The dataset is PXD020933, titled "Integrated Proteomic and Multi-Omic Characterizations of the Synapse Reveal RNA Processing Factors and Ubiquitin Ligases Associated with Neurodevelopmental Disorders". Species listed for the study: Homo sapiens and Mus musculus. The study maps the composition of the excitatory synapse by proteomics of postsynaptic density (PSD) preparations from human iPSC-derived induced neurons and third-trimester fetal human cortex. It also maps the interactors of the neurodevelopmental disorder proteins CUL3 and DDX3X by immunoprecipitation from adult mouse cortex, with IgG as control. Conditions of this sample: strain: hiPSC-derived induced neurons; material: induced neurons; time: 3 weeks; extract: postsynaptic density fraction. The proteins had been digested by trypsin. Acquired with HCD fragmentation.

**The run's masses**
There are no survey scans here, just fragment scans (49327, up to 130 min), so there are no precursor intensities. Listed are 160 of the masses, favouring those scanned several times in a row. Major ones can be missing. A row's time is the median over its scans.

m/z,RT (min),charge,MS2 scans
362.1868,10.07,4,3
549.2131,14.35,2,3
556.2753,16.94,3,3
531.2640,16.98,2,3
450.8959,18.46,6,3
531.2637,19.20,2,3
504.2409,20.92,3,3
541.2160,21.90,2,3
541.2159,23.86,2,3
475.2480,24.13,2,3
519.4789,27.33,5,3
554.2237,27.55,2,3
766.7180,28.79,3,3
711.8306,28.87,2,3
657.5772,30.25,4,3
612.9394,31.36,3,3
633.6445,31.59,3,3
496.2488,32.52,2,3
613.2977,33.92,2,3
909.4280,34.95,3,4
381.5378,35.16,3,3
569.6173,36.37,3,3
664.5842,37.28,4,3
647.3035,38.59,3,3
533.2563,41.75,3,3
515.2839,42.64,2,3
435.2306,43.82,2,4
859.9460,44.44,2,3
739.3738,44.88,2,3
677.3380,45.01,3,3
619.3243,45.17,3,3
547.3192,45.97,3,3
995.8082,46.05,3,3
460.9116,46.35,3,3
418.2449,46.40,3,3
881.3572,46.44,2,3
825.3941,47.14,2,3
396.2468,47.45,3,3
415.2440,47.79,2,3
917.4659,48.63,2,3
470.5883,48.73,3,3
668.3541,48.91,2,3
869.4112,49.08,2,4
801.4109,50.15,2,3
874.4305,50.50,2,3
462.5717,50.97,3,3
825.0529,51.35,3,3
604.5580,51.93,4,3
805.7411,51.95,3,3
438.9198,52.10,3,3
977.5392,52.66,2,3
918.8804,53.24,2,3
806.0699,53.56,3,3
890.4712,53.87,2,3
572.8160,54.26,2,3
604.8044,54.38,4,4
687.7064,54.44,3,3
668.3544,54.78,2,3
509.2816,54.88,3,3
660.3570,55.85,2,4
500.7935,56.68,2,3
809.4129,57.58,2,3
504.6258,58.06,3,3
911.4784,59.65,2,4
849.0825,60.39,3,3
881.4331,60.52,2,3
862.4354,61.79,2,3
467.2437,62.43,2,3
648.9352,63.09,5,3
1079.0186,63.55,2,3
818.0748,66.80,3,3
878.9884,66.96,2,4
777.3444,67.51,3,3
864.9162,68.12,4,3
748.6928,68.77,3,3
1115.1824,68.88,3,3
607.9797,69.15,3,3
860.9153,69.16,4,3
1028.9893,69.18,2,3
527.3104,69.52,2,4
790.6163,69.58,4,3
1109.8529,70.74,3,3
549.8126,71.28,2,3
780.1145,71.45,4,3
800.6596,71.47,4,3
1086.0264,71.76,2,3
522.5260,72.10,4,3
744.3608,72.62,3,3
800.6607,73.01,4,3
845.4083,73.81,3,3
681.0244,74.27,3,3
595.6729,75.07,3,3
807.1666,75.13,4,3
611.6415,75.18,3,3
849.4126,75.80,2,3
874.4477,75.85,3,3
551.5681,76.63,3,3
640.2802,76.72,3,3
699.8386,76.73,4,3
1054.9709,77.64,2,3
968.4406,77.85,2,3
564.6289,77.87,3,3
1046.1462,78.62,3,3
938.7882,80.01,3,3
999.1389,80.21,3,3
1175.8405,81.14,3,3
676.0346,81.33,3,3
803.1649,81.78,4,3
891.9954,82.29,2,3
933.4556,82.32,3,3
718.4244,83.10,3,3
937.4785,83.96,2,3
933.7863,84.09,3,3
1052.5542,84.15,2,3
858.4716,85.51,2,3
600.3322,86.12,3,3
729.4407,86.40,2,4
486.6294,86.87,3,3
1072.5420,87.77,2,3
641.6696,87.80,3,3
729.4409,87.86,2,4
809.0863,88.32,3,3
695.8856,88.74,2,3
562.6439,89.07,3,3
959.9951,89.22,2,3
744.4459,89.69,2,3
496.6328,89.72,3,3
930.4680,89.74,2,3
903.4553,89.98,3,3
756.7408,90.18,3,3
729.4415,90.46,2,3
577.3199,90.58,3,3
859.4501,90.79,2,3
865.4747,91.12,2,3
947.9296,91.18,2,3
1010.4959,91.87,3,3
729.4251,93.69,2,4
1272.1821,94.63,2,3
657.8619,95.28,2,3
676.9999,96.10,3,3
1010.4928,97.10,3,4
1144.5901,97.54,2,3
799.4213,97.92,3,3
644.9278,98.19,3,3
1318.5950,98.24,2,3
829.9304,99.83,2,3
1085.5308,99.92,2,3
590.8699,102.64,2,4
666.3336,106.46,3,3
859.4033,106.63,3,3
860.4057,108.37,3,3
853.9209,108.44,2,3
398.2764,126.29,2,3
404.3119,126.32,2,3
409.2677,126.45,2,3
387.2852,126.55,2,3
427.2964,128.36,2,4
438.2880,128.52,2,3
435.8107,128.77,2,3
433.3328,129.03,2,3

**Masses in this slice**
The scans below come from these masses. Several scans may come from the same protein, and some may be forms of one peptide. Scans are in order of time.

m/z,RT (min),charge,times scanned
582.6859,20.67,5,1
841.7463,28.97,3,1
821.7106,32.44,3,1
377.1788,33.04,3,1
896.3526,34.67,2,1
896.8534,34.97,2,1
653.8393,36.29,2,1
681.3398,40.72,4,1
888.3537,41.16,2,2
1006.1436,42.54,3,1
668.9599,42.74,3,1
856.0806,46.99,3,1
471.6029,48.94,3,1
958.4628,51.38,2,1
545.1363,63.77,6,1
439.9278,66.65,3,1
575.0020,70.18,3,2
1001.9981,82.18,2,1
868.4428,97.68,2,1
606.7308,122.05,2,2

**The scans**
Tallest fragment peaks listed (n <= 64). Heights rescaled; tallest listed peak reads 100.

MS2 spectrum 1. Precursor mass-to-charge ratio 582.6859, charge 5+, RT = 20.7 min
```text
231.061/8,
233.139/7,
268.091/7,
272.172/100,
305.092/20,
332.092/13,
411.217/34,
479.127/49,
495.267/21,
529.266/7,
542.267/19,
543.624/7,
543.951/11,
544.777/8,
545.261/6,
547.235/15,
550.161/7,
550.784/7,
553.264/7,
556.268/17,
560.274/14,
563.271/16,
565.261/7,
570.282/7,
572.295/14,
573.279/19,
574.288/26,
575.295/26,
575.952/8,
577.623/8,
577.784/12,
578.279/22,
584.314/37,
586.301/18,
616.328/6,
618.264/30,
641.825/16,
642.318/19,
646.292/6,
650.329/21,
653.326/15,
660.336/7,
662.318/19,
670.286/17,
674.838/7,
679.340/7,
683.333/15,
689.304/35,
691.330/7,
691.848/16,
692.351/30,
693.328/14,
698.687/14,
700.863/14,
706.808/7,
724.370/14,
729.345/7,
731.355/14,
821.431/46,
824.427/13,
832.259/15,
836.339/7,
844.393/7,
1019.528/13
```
Explained peaks: y_4 (495.267), y_6 +SA (653.326), y_7 +A (724.370), y_8 +P (821.431), y_8^2 (411.217), y_10 +PT (1019.528), y_13^2 +C(+57.02)GS (662.318), b_10^2 (550.784), b_11^2 +A (586.301), b_12^2 +Q (650.329), b_13^2 +T (700.863), b_20^3 (729.345), y_11-H2O^2 (544.777), y_11-NH3^2 (545.261), y_12-H2O^2 (573.279), b_10-NH3^2 (542.267), b_11-NH3^2 (577.784), b_12-NH3^2 (641.825), b_13-H2O^2 (691.848), b_13-NH3^2 (692.351), internal C(+57.02)GS (305.092)
ID: QNHIKPSHSAAQTWC(+57.02)GSPTPASAPNHK - probable
Source protein: N-terminal EF-hand calcium-binding protein 2 (NECAB2, Q7Z6G3)

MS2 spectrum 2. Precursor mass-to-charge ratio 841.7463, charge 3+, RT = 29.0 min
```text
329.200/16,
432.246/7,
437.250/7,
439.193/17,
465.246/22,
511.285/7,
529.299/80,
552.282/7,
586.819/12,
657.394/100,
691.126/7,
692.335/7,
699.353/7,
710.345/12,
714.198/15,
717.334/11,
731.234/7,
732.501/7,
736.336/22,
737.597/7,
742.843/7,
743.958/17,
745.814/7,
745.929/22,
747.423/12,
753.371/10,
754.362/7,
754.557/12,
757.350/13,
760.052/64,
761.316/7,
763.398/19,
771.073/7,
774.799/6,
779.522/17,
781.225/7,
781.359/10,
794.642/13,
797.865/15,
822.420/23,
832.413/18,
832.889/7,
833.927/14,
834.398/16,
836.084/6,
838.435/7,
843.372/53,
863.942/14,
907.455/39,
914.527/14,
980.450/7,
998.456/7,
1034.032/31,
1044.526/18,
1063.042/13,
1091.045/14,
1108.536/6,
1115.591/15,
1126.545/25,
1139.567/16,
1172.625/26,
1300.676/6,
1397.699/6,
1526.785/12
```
Explained peaks: y_6 (657.394), y_6^2 (329.200), y_9 +SGL (914.527), y_12 +GGS (1115.591), y_13 +G (1172.625), y_13^2 (586.819), y_15 +GA (1300.676), y_18^2 +PAG (763.398), y_21^2 +GGS (863.942), y_22^2 +S (907.455), y_25^2 +PGV (1034.032), y_27^2 +GG (1091.045), y_28^2 +P (1139.567), y_28^3 (760.052), b_9 (710.345), b_13 (998.456), b_6-H2O (439.193), b_9-H2O (692.335), b_13-H2O (980.450), precursor-NH3^3 (836.084), internal PGGPGV (465.246), internal PPSTK (511.285)
ID: TGSPGGPGVSGGSPAGGAGGGSSGLPPSTKK - probable
Source protein: Cytoplasmic dynein 1 light intermediate chain 1 (DYNC1LI1, Q9Y6G9)

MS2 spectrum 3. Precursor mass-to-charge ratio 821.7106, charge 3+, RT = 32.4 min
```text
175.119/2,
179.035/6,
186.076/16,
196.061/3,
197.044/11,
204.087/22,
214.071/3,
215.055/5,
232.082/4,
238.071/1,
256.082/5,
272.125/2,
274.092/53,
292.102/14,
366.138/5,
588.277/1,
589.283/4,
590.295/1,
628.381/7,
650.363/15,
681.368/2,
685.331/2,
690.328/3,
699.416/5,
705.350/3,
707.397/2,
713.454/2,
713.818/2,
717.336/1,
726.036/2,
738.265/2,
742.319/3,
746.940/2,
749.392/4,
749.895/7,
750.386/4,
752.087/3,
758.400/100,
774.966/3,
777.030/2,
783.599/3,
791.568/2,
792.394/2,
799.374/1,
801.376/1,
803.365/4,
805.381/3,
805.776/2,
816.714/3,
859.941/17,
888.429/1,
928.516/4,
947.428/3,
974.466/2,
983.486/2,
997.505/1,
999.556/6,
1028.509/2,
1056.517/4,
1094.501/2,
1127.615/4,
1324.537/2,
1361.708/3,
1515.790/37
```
Explained peaks: y_5 (628.381), y_6 +A (699.416), y_8 +TQ (928.516), y_9 +A (999.556), y_10 +Q (1127.615), y_12 +SF (1361.708), y_12^2 (681.368), b_6 (588.277), b_9 +TQA (888.429), b_8-H2O (799.374), ox HexNAc-H2O (186.076), ox HexNAc (204.087), ox NeuAc-H2O (274.092), ox NeuAc (292.102), ox HexHexNAc (366.138), Y0^2 (758.400), Y1^2 (859.941), Y0 (1515.790)
ID: GPSFQATQAPRVEK, carrying O-linked sugar of composition HexNAc1Hex1NeuAc2 (+947.323 Da) at an undetermined site - probable
Source protein: GDNF family receptor alpha-2 (GFRA2, O00451)

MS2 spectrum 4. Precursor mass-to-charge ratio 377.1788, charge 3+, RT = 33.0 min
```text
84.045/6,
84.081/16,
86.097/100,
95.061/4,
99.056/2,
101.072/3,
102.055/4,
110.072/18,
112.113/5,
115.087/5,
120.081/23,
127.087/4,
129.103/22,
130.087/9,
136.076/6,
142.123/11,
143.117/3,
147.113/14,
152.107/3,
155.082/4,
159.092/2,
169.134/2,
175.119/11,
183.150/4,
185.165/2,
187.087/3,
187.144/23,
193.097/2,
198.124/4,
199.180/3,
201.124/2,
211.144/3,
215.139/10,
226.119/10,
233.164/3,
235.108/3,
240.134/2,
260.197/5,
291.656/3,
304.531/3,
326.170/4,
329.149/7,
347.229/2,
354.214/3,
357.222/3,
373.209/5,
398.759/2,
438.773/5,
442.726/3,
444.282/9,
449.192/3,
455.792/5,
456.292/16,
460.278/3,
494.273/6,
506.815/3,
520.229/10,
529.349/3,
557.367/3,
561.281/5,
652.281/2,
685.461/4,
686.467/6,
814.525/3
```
Explained peaks: y_1 +R (175.119), y_3 +NC(+57.02) (449.192), y_4 +A (520.229), y_5^2 +H (329.149), b_2 +(+26.02)-LA (211.144), b_3 +D (326.170), a_1 (112.113), a_2 (183.150), imm(L/I) (86.097), imm(H) (110.072), imm(F) (120.081)
ID: (+26.02)-LADFHANC(+57.02)R - favoured
Source protein: GDNF family receptor alpha-2 (GFRA2, O00451), if the peptide is right

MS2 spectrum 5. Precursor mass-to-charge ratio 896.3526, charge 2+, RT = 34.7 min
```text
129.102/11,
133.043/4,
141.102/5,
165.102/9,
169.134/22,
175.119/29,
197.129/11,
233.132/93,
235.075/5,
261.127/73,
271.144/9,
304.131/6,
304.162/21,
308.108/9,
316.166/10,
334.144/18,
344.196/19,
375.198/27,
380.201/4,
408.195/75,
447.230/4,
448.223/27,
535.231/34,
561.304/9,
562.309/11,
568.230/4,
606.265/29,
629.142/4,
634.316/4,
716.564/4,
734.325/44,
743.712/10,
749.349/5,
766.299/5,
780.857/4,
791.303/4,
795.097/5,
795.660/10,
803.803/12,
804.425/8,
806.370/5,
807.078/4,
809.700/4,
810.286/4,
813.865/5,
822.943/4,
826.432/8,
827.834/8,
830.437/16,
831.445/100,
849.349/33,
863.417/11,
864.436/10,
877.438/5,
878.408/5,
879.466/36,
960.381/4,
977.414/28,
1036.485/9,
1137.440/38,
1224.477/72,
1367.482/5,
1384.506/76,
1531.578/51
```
Explained peaks: y_1 +R (175.119), y_2 +E (304.162), y_3 +A (375.198), y_4 +C(+57.02) (535.231), y_5 +A (606.265), y_6 +Q (734.325), y_7 +D (849.349), y_8 +Q (977.414), y_9 +C(+57.02) (1137.440), y_10 +S (1224.477), y_11 +C(+57.02) (1384.506), y_12 +F (1531.578), y_12^2 (766.299), b_2 +M(+15.99)L (261.127), b_3 +F (408.195), b_4 +C(+57.02) (568.230), y_8-NH3 (960.381), y_11-NH3 (1367.482), b_2-CH4SO (197.129), b_3-CH4SO (344.196), a_2 (233.132), a_3 (380.201), internal FC(+57.02) (308.108), imm(C(cam)) (133.043)
ID: M(+15.99)LFC(+57.02)SC(+57.02)QDQAC(+57.02)AER - secure
Source protein: GDNF family receptor alpha-2 (GFRA2, O00451)

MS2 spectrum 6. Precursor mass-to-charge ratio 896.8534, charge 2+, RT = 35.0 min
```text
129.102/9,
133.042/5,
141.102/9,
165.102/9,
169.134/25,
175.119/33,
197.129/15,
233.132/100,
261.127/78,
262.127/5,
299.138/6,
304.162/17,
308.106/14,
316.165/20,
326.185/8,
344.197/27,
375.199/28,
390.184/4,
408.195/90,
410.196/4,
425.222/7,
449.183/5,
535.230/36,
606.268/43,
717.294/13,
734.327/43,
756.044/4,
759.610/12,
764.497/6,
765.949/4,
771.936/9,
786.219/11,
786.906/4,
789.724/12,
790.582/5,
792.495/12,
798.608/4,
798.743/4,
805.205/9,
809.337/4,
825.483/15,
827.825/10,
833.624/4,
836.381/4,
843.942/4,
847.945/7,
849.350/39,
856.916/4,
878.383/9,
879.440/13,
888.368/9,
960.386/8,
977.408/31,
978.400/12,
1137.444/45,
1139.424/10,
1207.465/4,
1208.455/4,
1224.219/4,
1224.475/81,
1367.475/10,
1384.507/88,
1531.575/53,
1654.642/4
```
Explained peaks: y_1 +R (175.119), y_2 +E (304.162), y_3 +A (375.199), y_4 +C(+57.02) (535.230), y_5 +A (606.268), y_6 +Q (734.327), y_7 +D (849.350), y_8 +Q (977.408), y_9 +C(+57.02) (1137.444), y_10 +S (1224.475), y_11 +C(+57.02) (1384.507), y_12 +F (1531.575), b_2 +M(+15.99)L (261.127), b_3 +F (408.195), y_6-NH3 (717.294), y_8-NH3 (960.386), y_11-NH3 (1367.475), b_2-CH4SO (197.129), b_3-CH4SO (344.197), b_3-H2O (390.184), a_2 (233.132), internal FC(+57.02) (308.106), imm(C(cam)) (133.042)
ID: M(+15.99)LFC(+57.02)SC(+57.02)QDQAC(+57.02)AER picked at isotope +1 - secure
Source protein: GDNF family receptor alpha-2 (GFRA2, O00451)

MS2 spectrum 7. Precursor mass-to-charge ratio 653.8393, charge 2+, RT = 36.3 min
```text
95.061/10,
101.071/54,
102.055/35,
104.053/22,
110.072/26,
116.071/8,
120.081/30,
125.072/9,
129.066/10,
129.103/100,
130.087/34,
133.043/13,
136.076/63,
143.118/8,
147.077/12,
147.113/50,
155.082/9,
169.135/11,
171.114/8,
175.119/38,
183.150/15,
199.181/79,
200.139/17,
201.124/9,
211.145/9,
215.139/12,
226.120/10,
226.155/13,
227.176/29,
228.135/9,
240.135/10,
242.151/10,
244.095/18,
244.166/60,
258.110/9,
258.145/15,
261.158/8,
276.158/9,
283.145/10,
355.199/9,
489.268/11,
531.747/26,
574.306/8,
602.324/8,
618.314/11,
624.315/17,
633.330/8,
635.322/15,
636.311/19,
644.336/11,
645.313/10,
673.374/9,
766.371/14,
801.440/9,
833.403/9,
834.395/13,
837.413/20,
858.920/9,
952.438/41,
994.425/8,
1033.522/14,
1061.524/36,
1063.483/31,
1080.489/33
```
Explained peaks: y_1 +K (147.113), y_2 +E (276.158), y_4 +NV (489.268), y_6 +NY (766.371), y_7 +A (837.413), y_8 +D (952.438), y_9 +Q (1080.489), b_2 +LL (227.176), y_1-H2O (129.103), y_1-NH3 (130.087), y_2-H2O (258.145), y_9-H2O^2 (531.747), a_2 (199.181), imm(Q) (101.071), imm(E) (102.055), imm(Y) (136.076)
ID: LLQDANYNVEK - secure
Source protein: ATP-dependent clpX-like chaperone, mitochondrial (CLPX, O76031)

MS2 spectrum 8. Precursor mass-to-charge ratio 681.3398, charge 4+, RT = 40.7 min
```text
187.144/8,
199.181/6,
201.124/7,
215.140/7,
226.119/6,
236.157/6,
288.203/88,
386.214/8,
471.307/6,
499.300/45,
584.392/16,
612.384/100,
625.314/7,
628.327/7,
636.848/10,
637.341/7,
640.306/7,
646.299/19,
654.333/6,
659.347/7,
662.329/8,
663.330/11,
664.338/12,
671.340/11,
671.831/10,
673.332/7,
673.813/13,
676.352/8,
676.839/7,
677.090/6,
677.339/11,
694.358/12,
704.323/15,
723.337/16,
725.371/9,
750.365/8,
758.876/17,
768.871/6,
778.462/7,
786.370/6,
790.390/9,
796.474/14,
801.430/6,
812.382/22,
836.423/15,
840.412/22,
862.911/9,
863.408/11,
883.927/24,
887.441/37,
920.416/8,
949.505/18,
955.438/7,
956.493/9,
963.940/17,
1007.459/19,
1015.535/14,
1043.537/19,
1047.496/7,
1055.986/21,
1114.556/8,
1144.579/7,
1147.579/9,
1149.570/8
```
Explained peaks: y_2 +LR (288.203), y_5 +C(+57.02)LD (676.352), y_6 +N (790.390), y_7 +P (887.441), y_8 +K (1015.535), y_9 +E (1144.579), y_10^2 +K (636.848), y_11^2 +D (694.358), y_12^2 +E (758.876), y_13^2 +Y (840.412), y_14^2 +S (883.927), y_15^2 +C(+57.02) (963.940), y_16^2 +S (1007.459), y_17^2 +P (1055.986), y_17^3 (704.323), b_3 +RQT (386.214), b_4 +I (499.300), b_5 +L (612.384), b_7 +PS (796.474), b_8 +C(+57.02) (956.493), b_9 +S (1043.537), b_20^3 (812.382), y_10-NH3^2 (628.327), y_12-NH3^2 (750.365), y_15-NH3^2 (955.438), b_7-H2O (778.462), a_4 (471.307), a_5 (584.392), precursor-H2O^4 (676.839), precursor-NH3^4 (677.090), internal TI-CO (187.144), internal TI (215.140), precursor-NH3^4 M+1 (677.339)
ID: RQTILPSC(+57.02)SYEDKEKPNC(+57.02)LDLR - secure
Source protein: GDNF family receptor alpha-2 (GFRA2, O00451)

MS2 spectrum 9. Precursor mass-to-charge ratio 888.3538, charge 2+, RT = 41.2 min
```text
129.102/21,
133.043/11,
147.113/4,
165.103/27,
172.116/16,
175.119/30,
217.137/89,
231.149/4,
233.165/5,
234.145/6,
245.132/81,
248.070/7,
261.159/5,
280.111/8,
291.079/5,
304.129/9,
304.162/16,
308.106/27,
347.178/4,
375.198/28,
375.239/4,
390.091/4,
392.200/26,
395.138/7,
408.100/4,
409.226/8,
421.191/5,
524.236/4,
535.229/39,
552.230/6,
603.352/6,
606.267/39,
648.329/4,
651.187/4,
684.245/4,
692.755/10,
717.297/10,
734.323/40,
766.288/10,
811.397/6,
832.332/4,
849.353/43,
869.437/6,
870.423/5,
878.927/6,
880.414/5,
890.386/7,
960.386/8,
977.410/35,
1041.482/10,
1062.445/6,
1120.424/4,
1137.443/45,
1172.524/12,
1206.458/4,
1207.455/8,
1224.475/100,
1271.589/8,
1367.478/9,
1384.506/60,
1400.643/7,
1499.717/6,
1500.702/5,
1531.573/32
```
Relative to scan 5, this peptide measures about 16.00 Da lighter. The peaks in common include scan 5's y_6, y_7, y_8, y_9, y_10, y_11, y_12 and y_12^2. Shifted by that mass: scan 5's b_2 to 245.132, b_3 to 392.200, b_4 to 552.230.
Explained peaks: y_1 +R (175.119), y_2 +E (304.162), y_3 +A (375.198), y_4 +C(+57.02) (535.229), y_5 +A (606.267), y_6 +Q (734.323), y_7 +D (849.353), y_8 +Q (977.410), y_9 +C(+57.02) (1137.443), y_10 +S (1224.475), y_11 +C(+57.02) (1384.506), y_11^2 (692.755), y_12 +F (1531.573), y_12^2 (766.288), b_2 +ML (245.132), b_3 +F (392.200), b_4 +C(+57.02) (552.230), y_6-NH3 (717.297), y_7-NH3 (832.332), y_8-NH3 (960.386), y_9-NH3 (1120.424), y_10-H2O (1206.458), y_10-NH3 (1207.455), y_11-NH3 (1367.478), y_11-NH3^2 (684.245), a_2 (217.137), a_4 (524.236), internal LF-CO (233.165), internal C(+57.02)S (248.070), internal LF (261.159), internal FC(+57.02)-CO (280.111), internal FC(+57.02) (308.106), internal C(+57.02)SC(+57.02)-H2O (390.091), internal FC(+57.02)S (395.138), internal C(+57.02)SC(+57.02) (408.100), internal LFC(+57.02) (421.191), imm(C(cam)) (133.043)
ID: MLFC(+57.02)SC(+57.02)QDQAC(+57.02)AER - secure
Source protein: GDNF family receptor alpha-2 (GFRA2, O00451)

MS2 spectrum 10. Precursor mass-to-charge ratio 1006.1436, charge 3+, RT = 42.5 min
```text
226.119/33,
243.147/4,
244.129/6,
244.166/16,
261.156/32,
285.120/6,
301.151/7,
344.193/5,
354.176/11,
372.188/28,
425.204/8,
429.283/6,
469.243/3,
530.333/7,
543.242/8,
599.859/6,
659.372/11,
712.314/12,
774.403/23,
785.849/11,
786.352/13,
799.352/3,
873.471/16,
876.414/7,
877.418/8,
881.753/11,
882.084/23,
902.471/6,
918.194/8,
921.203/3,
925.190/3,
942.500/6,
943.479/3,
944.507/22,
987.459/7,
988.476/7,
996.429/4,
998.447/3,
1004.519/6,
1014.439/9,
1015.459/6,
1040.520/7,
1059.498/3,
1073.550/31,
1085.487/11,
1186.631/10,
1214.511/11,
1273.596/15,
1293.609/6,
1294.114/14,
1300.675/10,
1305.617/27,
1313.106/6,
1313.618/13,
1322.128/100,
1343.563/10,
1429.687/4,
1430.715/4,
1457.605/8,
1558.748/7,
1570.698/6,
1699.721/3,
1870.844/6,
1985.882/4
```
Explained peaks: y_2 +NK (261.156), y_8^2 (425.204), y_13 (1457.605), y_22^2 (1293.609), b_4 (372.188), b_24^2 (1313.106), y_2-H2O (243.147), y_2-NH3 (244.129), b_4-H2O (354.176), a_4 (344.193), y_22^2 M+1 (1294.114), b_24^2 M+1 (1313.618)
ID: NLGSGSPKPRQKFC(+57.02)GM(+15.99)FC(+57.02)PVEGSSENK picked at isotope +2 - uncertain
Source protein: Dihydropyrimidinase-related protein 2 (Dpysl2, A0AAQ4VMY7, Mus musculus), if the peptide is right

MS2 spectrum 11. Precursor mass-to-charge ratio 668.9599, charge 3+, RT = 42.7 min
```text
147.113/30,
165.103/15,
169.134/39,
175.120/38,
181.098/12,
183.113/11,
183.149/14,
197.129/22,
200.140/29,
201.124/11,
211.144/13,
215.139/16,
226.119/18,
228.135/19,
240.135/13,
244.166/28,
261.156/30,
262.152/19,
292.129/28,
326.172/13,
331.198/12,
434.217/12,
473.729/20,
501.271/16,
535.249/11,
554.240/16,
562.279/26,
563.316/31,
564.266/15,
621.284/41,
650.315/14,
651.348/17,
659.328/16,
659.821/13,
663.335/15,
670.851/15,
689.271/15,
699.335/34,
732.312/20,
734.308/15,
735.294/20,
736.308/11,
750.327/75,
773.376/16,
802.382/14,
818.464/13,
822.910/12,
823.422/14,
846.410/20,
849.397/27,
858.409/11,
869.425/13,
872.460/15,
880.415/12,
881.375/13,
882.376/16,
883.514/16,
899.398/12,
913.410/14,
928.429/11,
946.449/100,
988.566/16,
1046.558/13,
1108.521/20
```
Explained peaks: y_1 +K (147.113), y_2 +N (261.156), y_7 (750.327), y_8 +V (849.397), y_9 +P (946.449), y_9^2 (473.729), b_4 (564.266), b_5 +G (621.284), b_7 +MF (899.398), y_7-H2O (732.312), b_2-NH3 (240.135), b_6-H2O (734.308), b_6-NH3 (735.294), b_7-H2O (881.375), internal PVE (326.172)
ID: QKFC(+57.02)GMFC(+57.02)PVEGSSENK - secure
Source protein: Dihydropyrimidinase-related protein 2 (Dpysl2, A0AAQ4VMY7, Mus musculus)

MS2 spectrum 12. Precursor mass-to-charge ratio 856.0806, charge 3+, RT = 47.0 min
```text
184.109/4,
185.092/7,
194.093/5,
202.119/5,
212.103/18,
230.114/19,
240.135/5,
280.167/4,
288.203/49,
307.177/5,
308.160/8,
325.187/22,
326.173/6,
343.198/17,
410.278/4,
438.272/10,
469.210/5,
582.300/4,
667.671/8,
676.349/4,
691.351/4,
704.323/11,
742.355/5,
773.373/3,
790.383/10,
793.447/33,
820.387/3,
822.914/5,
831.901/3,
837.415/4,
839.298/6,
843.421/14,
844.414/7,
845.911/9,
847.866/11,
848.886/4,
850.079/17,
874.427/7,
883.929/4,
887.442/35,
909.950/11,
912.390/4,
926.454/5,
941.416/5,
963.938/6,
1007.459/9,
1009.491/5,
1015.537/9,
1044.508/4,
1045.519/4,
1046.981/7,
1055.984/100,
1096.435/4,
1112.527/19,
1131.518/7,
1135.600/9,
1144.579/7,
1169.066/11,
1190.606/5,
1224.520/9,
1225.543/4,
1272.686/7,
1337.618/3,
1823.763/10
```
Relative to scan 8, the neutral mass is about 156.11 Da lighter. Shared peaks include that scan's y_5, y_6, y_8, y_9, y_14^2, y_15^2, y_16^2 and y_17^2. Shifted by that mass: that scan's b_4 to 343.198 (b_3 here), b_9 to 887.442 (b_8 here).
Explained peaks: y_2 +LR (288.203), y_3^2 +D (202.119), y_5 +C(+57.02)L (676.349), y_6 +N (790.383), y_8 +KP (1015.537), y_9 +E (1144.579), y_10 +K (1272.686), y_14^2 (883.929), y_15^2 +C(+57.02) (963.938), y_16^2 +S (1007.459), y_17^2 +P (1055.984), y_18^2 +L (1112.527), y_19^2 +I (1169.066), b_2 +QT (230.114), b_3 +I (343.198), b_8 (887.442), y_6-NH3 (773.373), y_17-H2O^2 (1046.981), b_2-H2O (212.103), b_3-H2O (325.187), b_3-NH3 (326.173), b_4-H2O (438.272), b_19-NH3^2 (1131.518), precursor-H2O^3 (850.079), internal PS (185.092)
ID: QTILPSC(+57.02)SYEDKEKPNC(+57.02)LDLR - secure
Source protein: GDNF family receptor alpha-2 (GFRA2, O00451)

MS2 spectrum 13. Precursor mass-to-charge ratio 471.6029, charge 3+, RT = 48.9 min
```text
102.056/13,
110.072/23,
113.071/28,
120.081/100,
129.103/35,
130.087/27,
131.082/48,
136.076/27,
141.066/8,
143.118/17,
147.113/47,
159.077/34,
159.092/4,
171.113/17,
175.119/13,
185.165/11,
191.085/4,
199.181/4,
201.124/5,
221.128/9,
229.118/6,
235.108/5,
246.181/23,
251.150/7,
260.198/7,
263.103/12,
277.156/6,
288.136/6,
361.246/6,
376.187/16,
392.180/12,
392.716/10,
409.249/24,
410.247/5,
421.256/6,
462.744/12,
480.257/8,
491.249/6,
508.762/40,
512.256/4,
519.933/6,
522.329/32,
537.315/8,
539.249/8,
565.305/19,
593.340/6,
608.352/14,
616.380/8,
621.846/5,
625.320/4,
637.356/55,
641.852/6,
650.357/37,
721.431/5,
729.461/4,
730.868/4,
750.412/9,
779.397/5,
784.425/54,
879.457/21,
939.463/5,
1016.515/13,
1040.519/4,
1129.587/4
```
Explained peaks: y_1 +K (147.113), y_2 +L (260.198), y_3 +T (361.246), y_6 +NFQ (750.412), y_7 +E (879.457), y_8 +H (1016.515), y_8^2 (508.762), y_9^2 +L (565.305), y_10^2 +I (621.846), y_11^2 +G (650.357), b_2 +IG (171.113), y_1-H2O (129.103), y_1-NH3 (130.087), a_2 (143.118), internal LH (251.150), internal GILH (421.256), imm(E) (102.056), imm(H) (110.072), imm(F) (120.081)
ID: IGILHENFQTLK - secure
Source protein: Cytoplasmic dynein 1 light intermediate chain 1 (DYNC1LI1, Q9Y6G9)

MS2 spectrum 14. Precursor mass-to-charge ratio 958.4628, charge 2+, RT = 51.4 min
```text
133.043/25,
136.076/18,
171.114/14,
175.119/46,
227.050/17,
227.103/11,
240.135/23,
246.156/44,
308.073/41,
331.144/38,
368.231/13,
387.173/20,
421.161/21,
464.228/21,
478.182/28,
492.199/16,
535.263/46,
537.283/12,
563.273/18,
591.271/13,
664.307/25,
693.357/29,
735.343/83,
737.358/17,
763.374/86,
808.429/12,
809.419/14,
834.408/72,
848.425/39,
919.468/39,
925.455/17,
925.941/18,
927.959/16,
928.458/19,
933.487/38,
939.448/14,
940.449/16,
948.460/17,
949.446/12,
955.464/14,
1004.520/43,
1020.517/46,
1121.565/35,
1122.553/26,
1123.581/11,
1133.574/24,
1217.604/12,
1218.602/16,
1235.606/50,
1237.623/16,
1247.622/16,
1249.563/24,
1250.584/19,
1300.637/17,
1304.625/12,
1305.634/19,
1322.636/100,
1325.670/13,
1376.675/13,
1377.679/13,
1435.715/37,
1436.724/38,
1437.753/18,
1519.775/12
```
Explained peaks: y_1 +R (175.119), y_4 +FTN (537.283), y_6 +PE (763.374), y_7 +A (834.408), y_8 +V (933.487), y_9 +A (1004.520), y_10 +E (1133.574), y_11 +N (1247.622), b_12 (1250.584), precursor-H2O^2 (949.446)
ID: EVDPVENEAVAPEFTNR - secure
Source protein: Large ribosomal subunit protein uL18m (MRPL18, Q9H0U6)

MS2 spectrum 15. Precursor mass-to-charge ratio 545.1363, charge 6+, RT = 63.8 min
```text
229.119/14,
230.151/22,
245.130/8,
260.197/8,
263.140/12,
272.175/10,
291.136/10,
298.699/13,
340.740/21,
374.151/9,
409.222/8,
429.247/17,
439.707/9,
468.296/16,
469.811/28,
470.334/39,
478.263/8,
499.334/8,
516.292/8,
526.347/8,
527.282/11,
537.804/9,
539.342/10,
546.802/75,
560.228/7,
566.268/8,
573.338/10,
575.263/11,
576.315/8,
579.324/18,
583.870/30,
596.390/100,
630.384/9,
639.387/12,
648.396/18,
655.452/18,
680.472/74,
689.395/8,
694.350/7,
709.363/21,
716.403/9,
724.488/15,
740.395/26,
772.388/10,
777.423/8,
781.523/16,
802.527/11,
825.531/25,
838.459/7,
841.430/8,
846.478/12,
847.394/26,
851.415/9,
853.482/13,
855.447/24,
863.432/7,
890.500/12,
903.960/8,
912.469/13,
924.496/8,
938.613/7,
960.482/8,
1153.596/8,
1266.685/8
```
Explained peaks: y_4 (499.334), y_5 +P (596.390), y_5^2 (298.699), y_6 +K (724.488), y_7 +T (825.531), y_8 +I (938.613), y_8^2 (469.811), y_9^2 +I (526.347), y_10^2 +D (583.870), y_11^2 +E (648.396), b_7 (777.423), b_8 +F (924.496), b_10 +QT (1153.596), b_11 +L (1266.685), b_15^2 (855.447), b_16^2 +N (912.469), y_11-H2O^2 (639.387), b_16-NH3^2 (903.960)
ID: IGILHENFQTLKAEDNFEDIITKPPVRK - secure
Source protein: Cytoplasmic dynein 1 light intermediate chain 1 (DYNC1LI1, Q9Y6G9)

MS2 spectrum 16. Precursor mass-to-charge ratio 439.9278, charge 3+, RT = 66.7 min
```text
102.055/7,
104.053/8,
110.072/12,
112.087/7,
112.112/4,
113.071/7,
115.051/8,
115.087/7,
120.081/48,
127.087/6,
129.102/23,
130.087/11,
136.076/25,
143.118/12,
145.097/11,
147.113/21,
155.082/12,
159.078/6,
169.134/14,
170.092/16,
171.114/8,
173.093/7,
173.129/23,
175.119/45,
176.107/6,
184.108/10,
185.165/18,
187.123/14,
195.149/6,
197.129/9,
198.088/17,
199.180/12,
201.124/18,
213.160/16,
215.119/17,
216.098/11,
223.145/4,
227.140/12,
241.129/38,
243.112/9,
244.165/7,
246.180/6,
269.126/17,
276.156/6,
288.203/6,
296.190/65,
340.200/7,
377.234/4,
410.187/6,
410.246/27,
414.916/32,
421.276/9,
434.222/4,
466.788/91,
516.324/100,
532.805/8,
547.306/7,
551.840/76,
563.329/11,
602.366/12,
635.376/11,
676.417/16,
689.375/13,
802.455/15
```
Explained peaks: y_1 +R (175.119), y_4^2 +IFR (296.190), y_6^2 +LD (410.246), y_7^2 +I (466.788), y_8^2 +V (516.324), y_9^2 +A (551.840), y_10^2 +T (602.366), b_2 +GG (115.051), b_3 +T (216.098), y_5-NH3 (689.375), y_6-NH3 (802.455), b_3-H2O (198.088), b_4-H2O (269.126), b_11-H2O^2 (563.329), internal AV-CO (143.118), internal TA-CO (145.097), internal TA-H2O (155.082), internal GT (159.078), internal AV (171.114), internal TA (173.093), internal VI-CO (185.165), internal VI (213.160), imm(R-NH3) (112.087), imm(F) (120.081)
ID: GGTAVILDIFRR - secure
Source protein: N-terminal EF-hand calcium-binding protein 2 (NECAB2, Q7Z6G3)

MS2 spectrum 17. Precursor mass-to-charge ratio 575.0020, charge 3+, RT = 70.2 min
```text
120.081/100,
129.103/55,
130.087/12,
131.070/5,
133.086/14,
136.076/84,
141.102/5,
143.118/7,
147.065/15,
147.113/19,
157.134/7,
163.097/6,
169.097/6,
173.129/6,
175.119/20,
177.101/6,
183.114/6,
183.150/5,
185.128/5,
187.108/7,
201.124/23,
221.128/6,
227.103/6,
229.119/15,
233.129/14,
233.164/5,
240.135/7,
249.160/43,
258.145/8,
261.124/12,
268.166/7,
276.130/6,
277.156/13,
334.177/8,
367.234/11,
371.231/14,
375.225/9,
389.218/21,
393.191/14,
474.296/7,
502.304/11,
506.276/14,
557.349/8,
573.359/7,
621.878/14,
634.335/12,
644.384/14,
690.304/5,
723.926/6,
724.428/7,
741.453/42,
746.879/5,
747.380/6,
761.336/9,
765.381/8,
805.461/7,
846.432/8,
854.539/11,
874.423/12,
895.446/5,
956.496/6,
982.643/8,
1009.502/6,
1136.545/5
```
Explained peaks: y_1 +K (147.113), y_3 +VE (375.225), y_4 +V (474.296), y_5 +V (573.359), y_7 +PA (741.453), y_7^2 (371.231), y_8 +I (854.539), y_9 +K (982.643), y_11^2 +PY (621.878), y_13^2 +GF (723.926), y_14^2 +Y (805.461), b_2 +LY (277.156), b_3 +G (334.177), b_13^2 (724.428), y_1-H2O (129.103), y_1-NH3 (130.087), y_2-H2O (258.145), a_2 (249.160), internal PA-CO (141.102), internal PA (169.097), internal PY-CO (233.129), internal PY (261.124), internal PAV (268.166), internal PAVV (367.234), internal PYK (389.218), internal PYKI (502.304), imm(F) (120.081), imm(Y) (136.076)
ID: LYGFPYKIPAVVVEK - secure
Source protein: Cytoplasmic dynein 1 light intermediate chain 1 (DYNC1LI1, Q9Y6G9)
Looks chimeric with: LDVEKELEMQISMR (3+, m/z 574.29): y_1 (175.119), b_2 (229.119), y_3 (393.191), y_4 (506.276), y_5 (634.335), y_6 (765.381), b_8 (956.496), y_9 (1136.545)

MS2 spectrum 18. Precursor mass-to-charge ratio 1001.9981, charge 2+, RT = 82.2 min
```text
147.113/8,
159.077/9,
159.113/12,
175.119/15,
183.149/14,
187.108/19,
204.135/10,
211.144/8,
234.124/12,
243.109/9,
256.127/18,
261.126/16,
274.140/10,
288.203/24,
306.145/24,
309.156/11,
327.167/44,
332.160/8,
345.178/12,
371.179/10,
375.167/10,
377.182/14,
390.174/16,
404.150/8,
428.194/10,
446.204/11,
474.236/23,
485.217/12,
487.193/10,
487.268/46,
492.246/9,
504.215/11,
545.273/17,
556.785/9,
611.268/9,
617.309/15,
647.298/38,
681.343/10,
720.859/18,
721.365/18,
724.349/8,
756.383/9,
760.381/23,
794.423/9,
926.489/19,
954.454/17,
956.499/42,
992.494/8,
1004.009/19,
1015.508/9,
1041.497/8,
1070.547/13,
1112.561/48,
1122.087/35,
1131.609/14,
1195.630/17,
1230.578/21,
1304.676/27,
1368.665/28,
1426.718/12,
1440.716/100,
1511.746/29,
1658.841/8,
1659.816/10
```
Explained peaks: y_1 +K (147.113), y_2 +G (204.135), y_4 +PW (487.268), y_5 +C(+57.02) (647.298), y_6 +L (760.381), y_8 +PV (956.499), y_9 +N (1070.547), y_10 +C(+57.02) (1230.578), y_12 +PI (1440.716), y_12^2 (720.859), y_13 +A (1511.746), y_13^2 (756.383), b_2 +SV (187.108), b_3 +S (274.140), b_4 +A (345.178), b_5 +F (492.246), b_3-H2O (256.127), b_4-H2O (327.167), b_5-H2O (474.236), b_6-H2O (545.273), a_2 (159.113), internal SA (159.077), internal PI-CO (183.149), internal PI (211.144), internal SAF (306.145), internal SAFA (377.182), internal PIC(+57.02)N (485.217), internal PIC(+57.02)NPV (681.343), y_12^2 M+1 (721.365)
ID: SVSAFAPIC(+57.02)NPVLC(+57.02)PWGK - secure
Source protein: S-formylglutathione hydrolase (ESD, P10768)
Looks chimeric with: NFQNIFPPSATLHLSNIPPSVAEEDLR (3+, m/z 1002.85): y_1 (175.119), y_2 (288.203), b_5 (617.309), y_9 (1015.508), y_10 (1112.561), y_13 (1426.718)

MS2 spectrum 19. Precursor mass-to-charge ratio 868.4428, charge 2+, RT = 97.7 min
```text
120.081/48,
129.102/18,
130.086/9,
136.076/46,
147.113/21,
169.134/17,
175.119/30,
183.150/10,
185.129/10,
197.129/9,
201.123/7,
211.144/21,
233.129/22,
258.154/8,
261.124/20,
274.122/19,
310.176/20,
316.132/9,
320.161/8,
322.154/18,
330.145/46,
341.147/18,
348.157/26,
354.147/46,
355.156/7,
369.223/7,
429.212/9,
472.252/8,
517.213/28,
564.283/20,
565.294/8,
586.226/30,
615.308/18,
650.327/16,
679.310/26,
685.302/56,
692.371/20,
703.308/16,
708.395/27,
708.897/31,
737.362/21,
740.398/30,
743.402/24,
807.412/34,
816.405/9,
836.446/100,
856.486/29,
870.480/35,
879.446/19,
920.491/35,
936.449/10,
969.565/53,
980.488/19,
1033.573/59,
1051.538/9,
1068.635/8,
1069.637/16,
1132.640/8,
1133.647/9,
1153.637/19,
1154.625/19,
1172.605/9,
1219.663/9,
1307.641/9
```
Explained peaks: y_1 +R (175.119), y_2 +M(+15.99) (322.154), y_4 +LE (564.283), y_5 +D (679.310), y_6 +K (807.412), y_7 +L (920.491), y_8 +L (1033.573), y_9 +V (1132.640), y_10 +S (1219.663), y_12^2 +PY (740.398), b_3 +C(+39.99)IP (354.147), b_4 +Y (517.213), b_6 +SV (703.308), b_7 +L (816.405), b_10 +LKD (1172.605), y_2-CH4SO (258.154), y_5-CH4SO (615.308), y_6-CH4SO (743.402), y_7-CH4SO (856.486), y_12-CH4SO^2 (708.395), b_6-H2O (685.302), precursor-CH4SO^2 (836.446), internal PYS-H2O (330.145), internal PYS (348.157), imm(Y) (136.076), y_12-CH4SO^2 M+1 (708.897), y_9 M+1 (1133.647)
ID: C(+39.99)IPYSVLLKDLEM(+15.99)R - favoured
Source protein: COP9 signalosome complex subunit 7b (COPS7B, Q9H9Q2), if the peptide is right

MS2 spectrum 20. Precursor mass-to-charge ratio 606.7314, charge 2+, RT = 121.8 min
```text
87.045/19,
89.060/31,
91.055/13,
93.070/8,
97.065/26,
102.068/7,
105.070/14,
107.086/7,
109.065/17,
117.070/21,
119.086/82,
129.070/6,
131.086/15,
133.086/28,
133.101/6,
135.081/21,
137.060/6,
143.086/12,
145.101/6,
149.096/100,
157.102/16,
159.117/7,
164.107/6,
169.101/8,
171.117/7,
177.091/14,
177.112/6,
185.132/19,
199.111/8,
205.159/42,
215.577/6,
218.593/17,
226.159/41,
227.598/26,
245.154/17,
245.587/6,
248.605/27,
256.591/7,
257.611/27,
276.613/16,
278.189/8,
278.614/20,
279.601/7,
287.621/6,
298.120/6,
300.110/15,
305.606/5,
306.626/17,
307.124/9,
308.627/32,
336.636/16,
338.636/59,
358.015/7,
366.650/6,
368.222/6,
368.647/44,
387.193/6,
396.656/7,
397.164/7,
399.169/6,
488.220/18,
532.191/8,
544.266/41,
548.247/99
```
Explained peaks: nothing assigned
ID: unassigned

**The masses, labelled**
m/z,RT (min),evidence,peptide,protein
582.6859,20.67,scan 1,QNHIKPSHSAAQTWC(+57.02)GSPTPASAPNHK,NECAB2
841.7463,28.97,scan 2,TGSPGGPGVSGGSPAGGAGGGSSGLPPSTKK,DYNC1LI1
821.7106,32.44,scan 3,GPSFQATQAPRVEK with O-linked sugar of composition HexNAc1Hex1NeuAc2 (+947.323 Da) (unlocalised),GFRA2
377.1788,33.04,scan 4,(+26.02)-LADFHANC(+57.02)R (uncertain),"GFRA2, if the peptide is right"
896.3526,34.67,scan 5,M(+15.99)LFC(+57.02)SC(+57.02)QDQAC(+57.02)AER,GFRA2
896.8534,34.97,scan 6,M(+15.99)LFC(+57.02)SC(+57.02)QDQAC(+57.02)AER picked at isotope +1,GFRA2
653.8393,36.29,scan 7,LLQDANYNVEK,CLPX
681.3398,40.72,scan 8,RQTILPSC(+57.02)SYEDKEKPNC(+57.02)LDLR,GFRA2
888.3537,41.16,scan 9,MLFC(+57.02)SC(+57.02)QDQAC(+57.02)AER,GFRA2
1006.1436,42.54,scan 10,NLGSGSPKPRQKFC(+57.02)GM(+15.99)FC(+57.02)PVEGSSENK picked at isotope +2 (uncertain),"Dpysl2, if the peptide is right"
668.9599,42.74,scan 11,QKFC(+57.02)GMFC(+57.02)PVEGSSENK,Dpysl2
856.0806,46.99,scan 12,QTILPSC(+57.02)SYEDKEKPNC(+57.02)LDLR,GFRA2
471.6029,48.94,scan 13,IGILHENFQTLK,DYNC1LI1
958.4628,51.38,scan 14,EVDPVENEAVAPEFTNR,MRPL18
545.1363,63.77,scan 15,IGILHENFQTLKAEDNFEDIITKPPVRK,DYNC1LI1
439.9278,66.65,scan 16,GGTAVILDIFRR,NECAB2
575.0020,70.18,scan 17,LYGFPYKIPAVVVEK,DYNC1LI1
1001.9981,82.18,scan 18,SVSAFAPIC(+57.02)NPVLC(+57.02)PWGK,ESD
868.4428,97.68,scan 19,C(+39.99)IPYSVLLKDLEM(+15.99)R (uncertain),"COPS7B, if the peptide is right"
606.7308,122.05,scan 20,no label,-

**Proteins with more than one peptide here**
- Scans 1 and 16: 2 peptides of N-terminal EF-hand calcium-binding protein 2 (NECAB2, Q7Z6G3). These scans cover residues 60-71 and 200-226 of its 386 residues.
- Scans 2, 13, 15 and 17: 4 peptides of Cytoplasmic dynein 1 light intermediate chain 1 (DYNC1LI1, Q9Y6G9). These scans cover residues 304-318, 333-360 and 456-486 of its 523 residues.
- Scans 3, 5, 6, 8, 9 and 12: 4 peptides of GDNF family receptor alpha-2 (GFRA2, O00451). These scans cover residues 219-232, 234-255 and 367-380 of its 464 residues. Scan 4 may belong here too.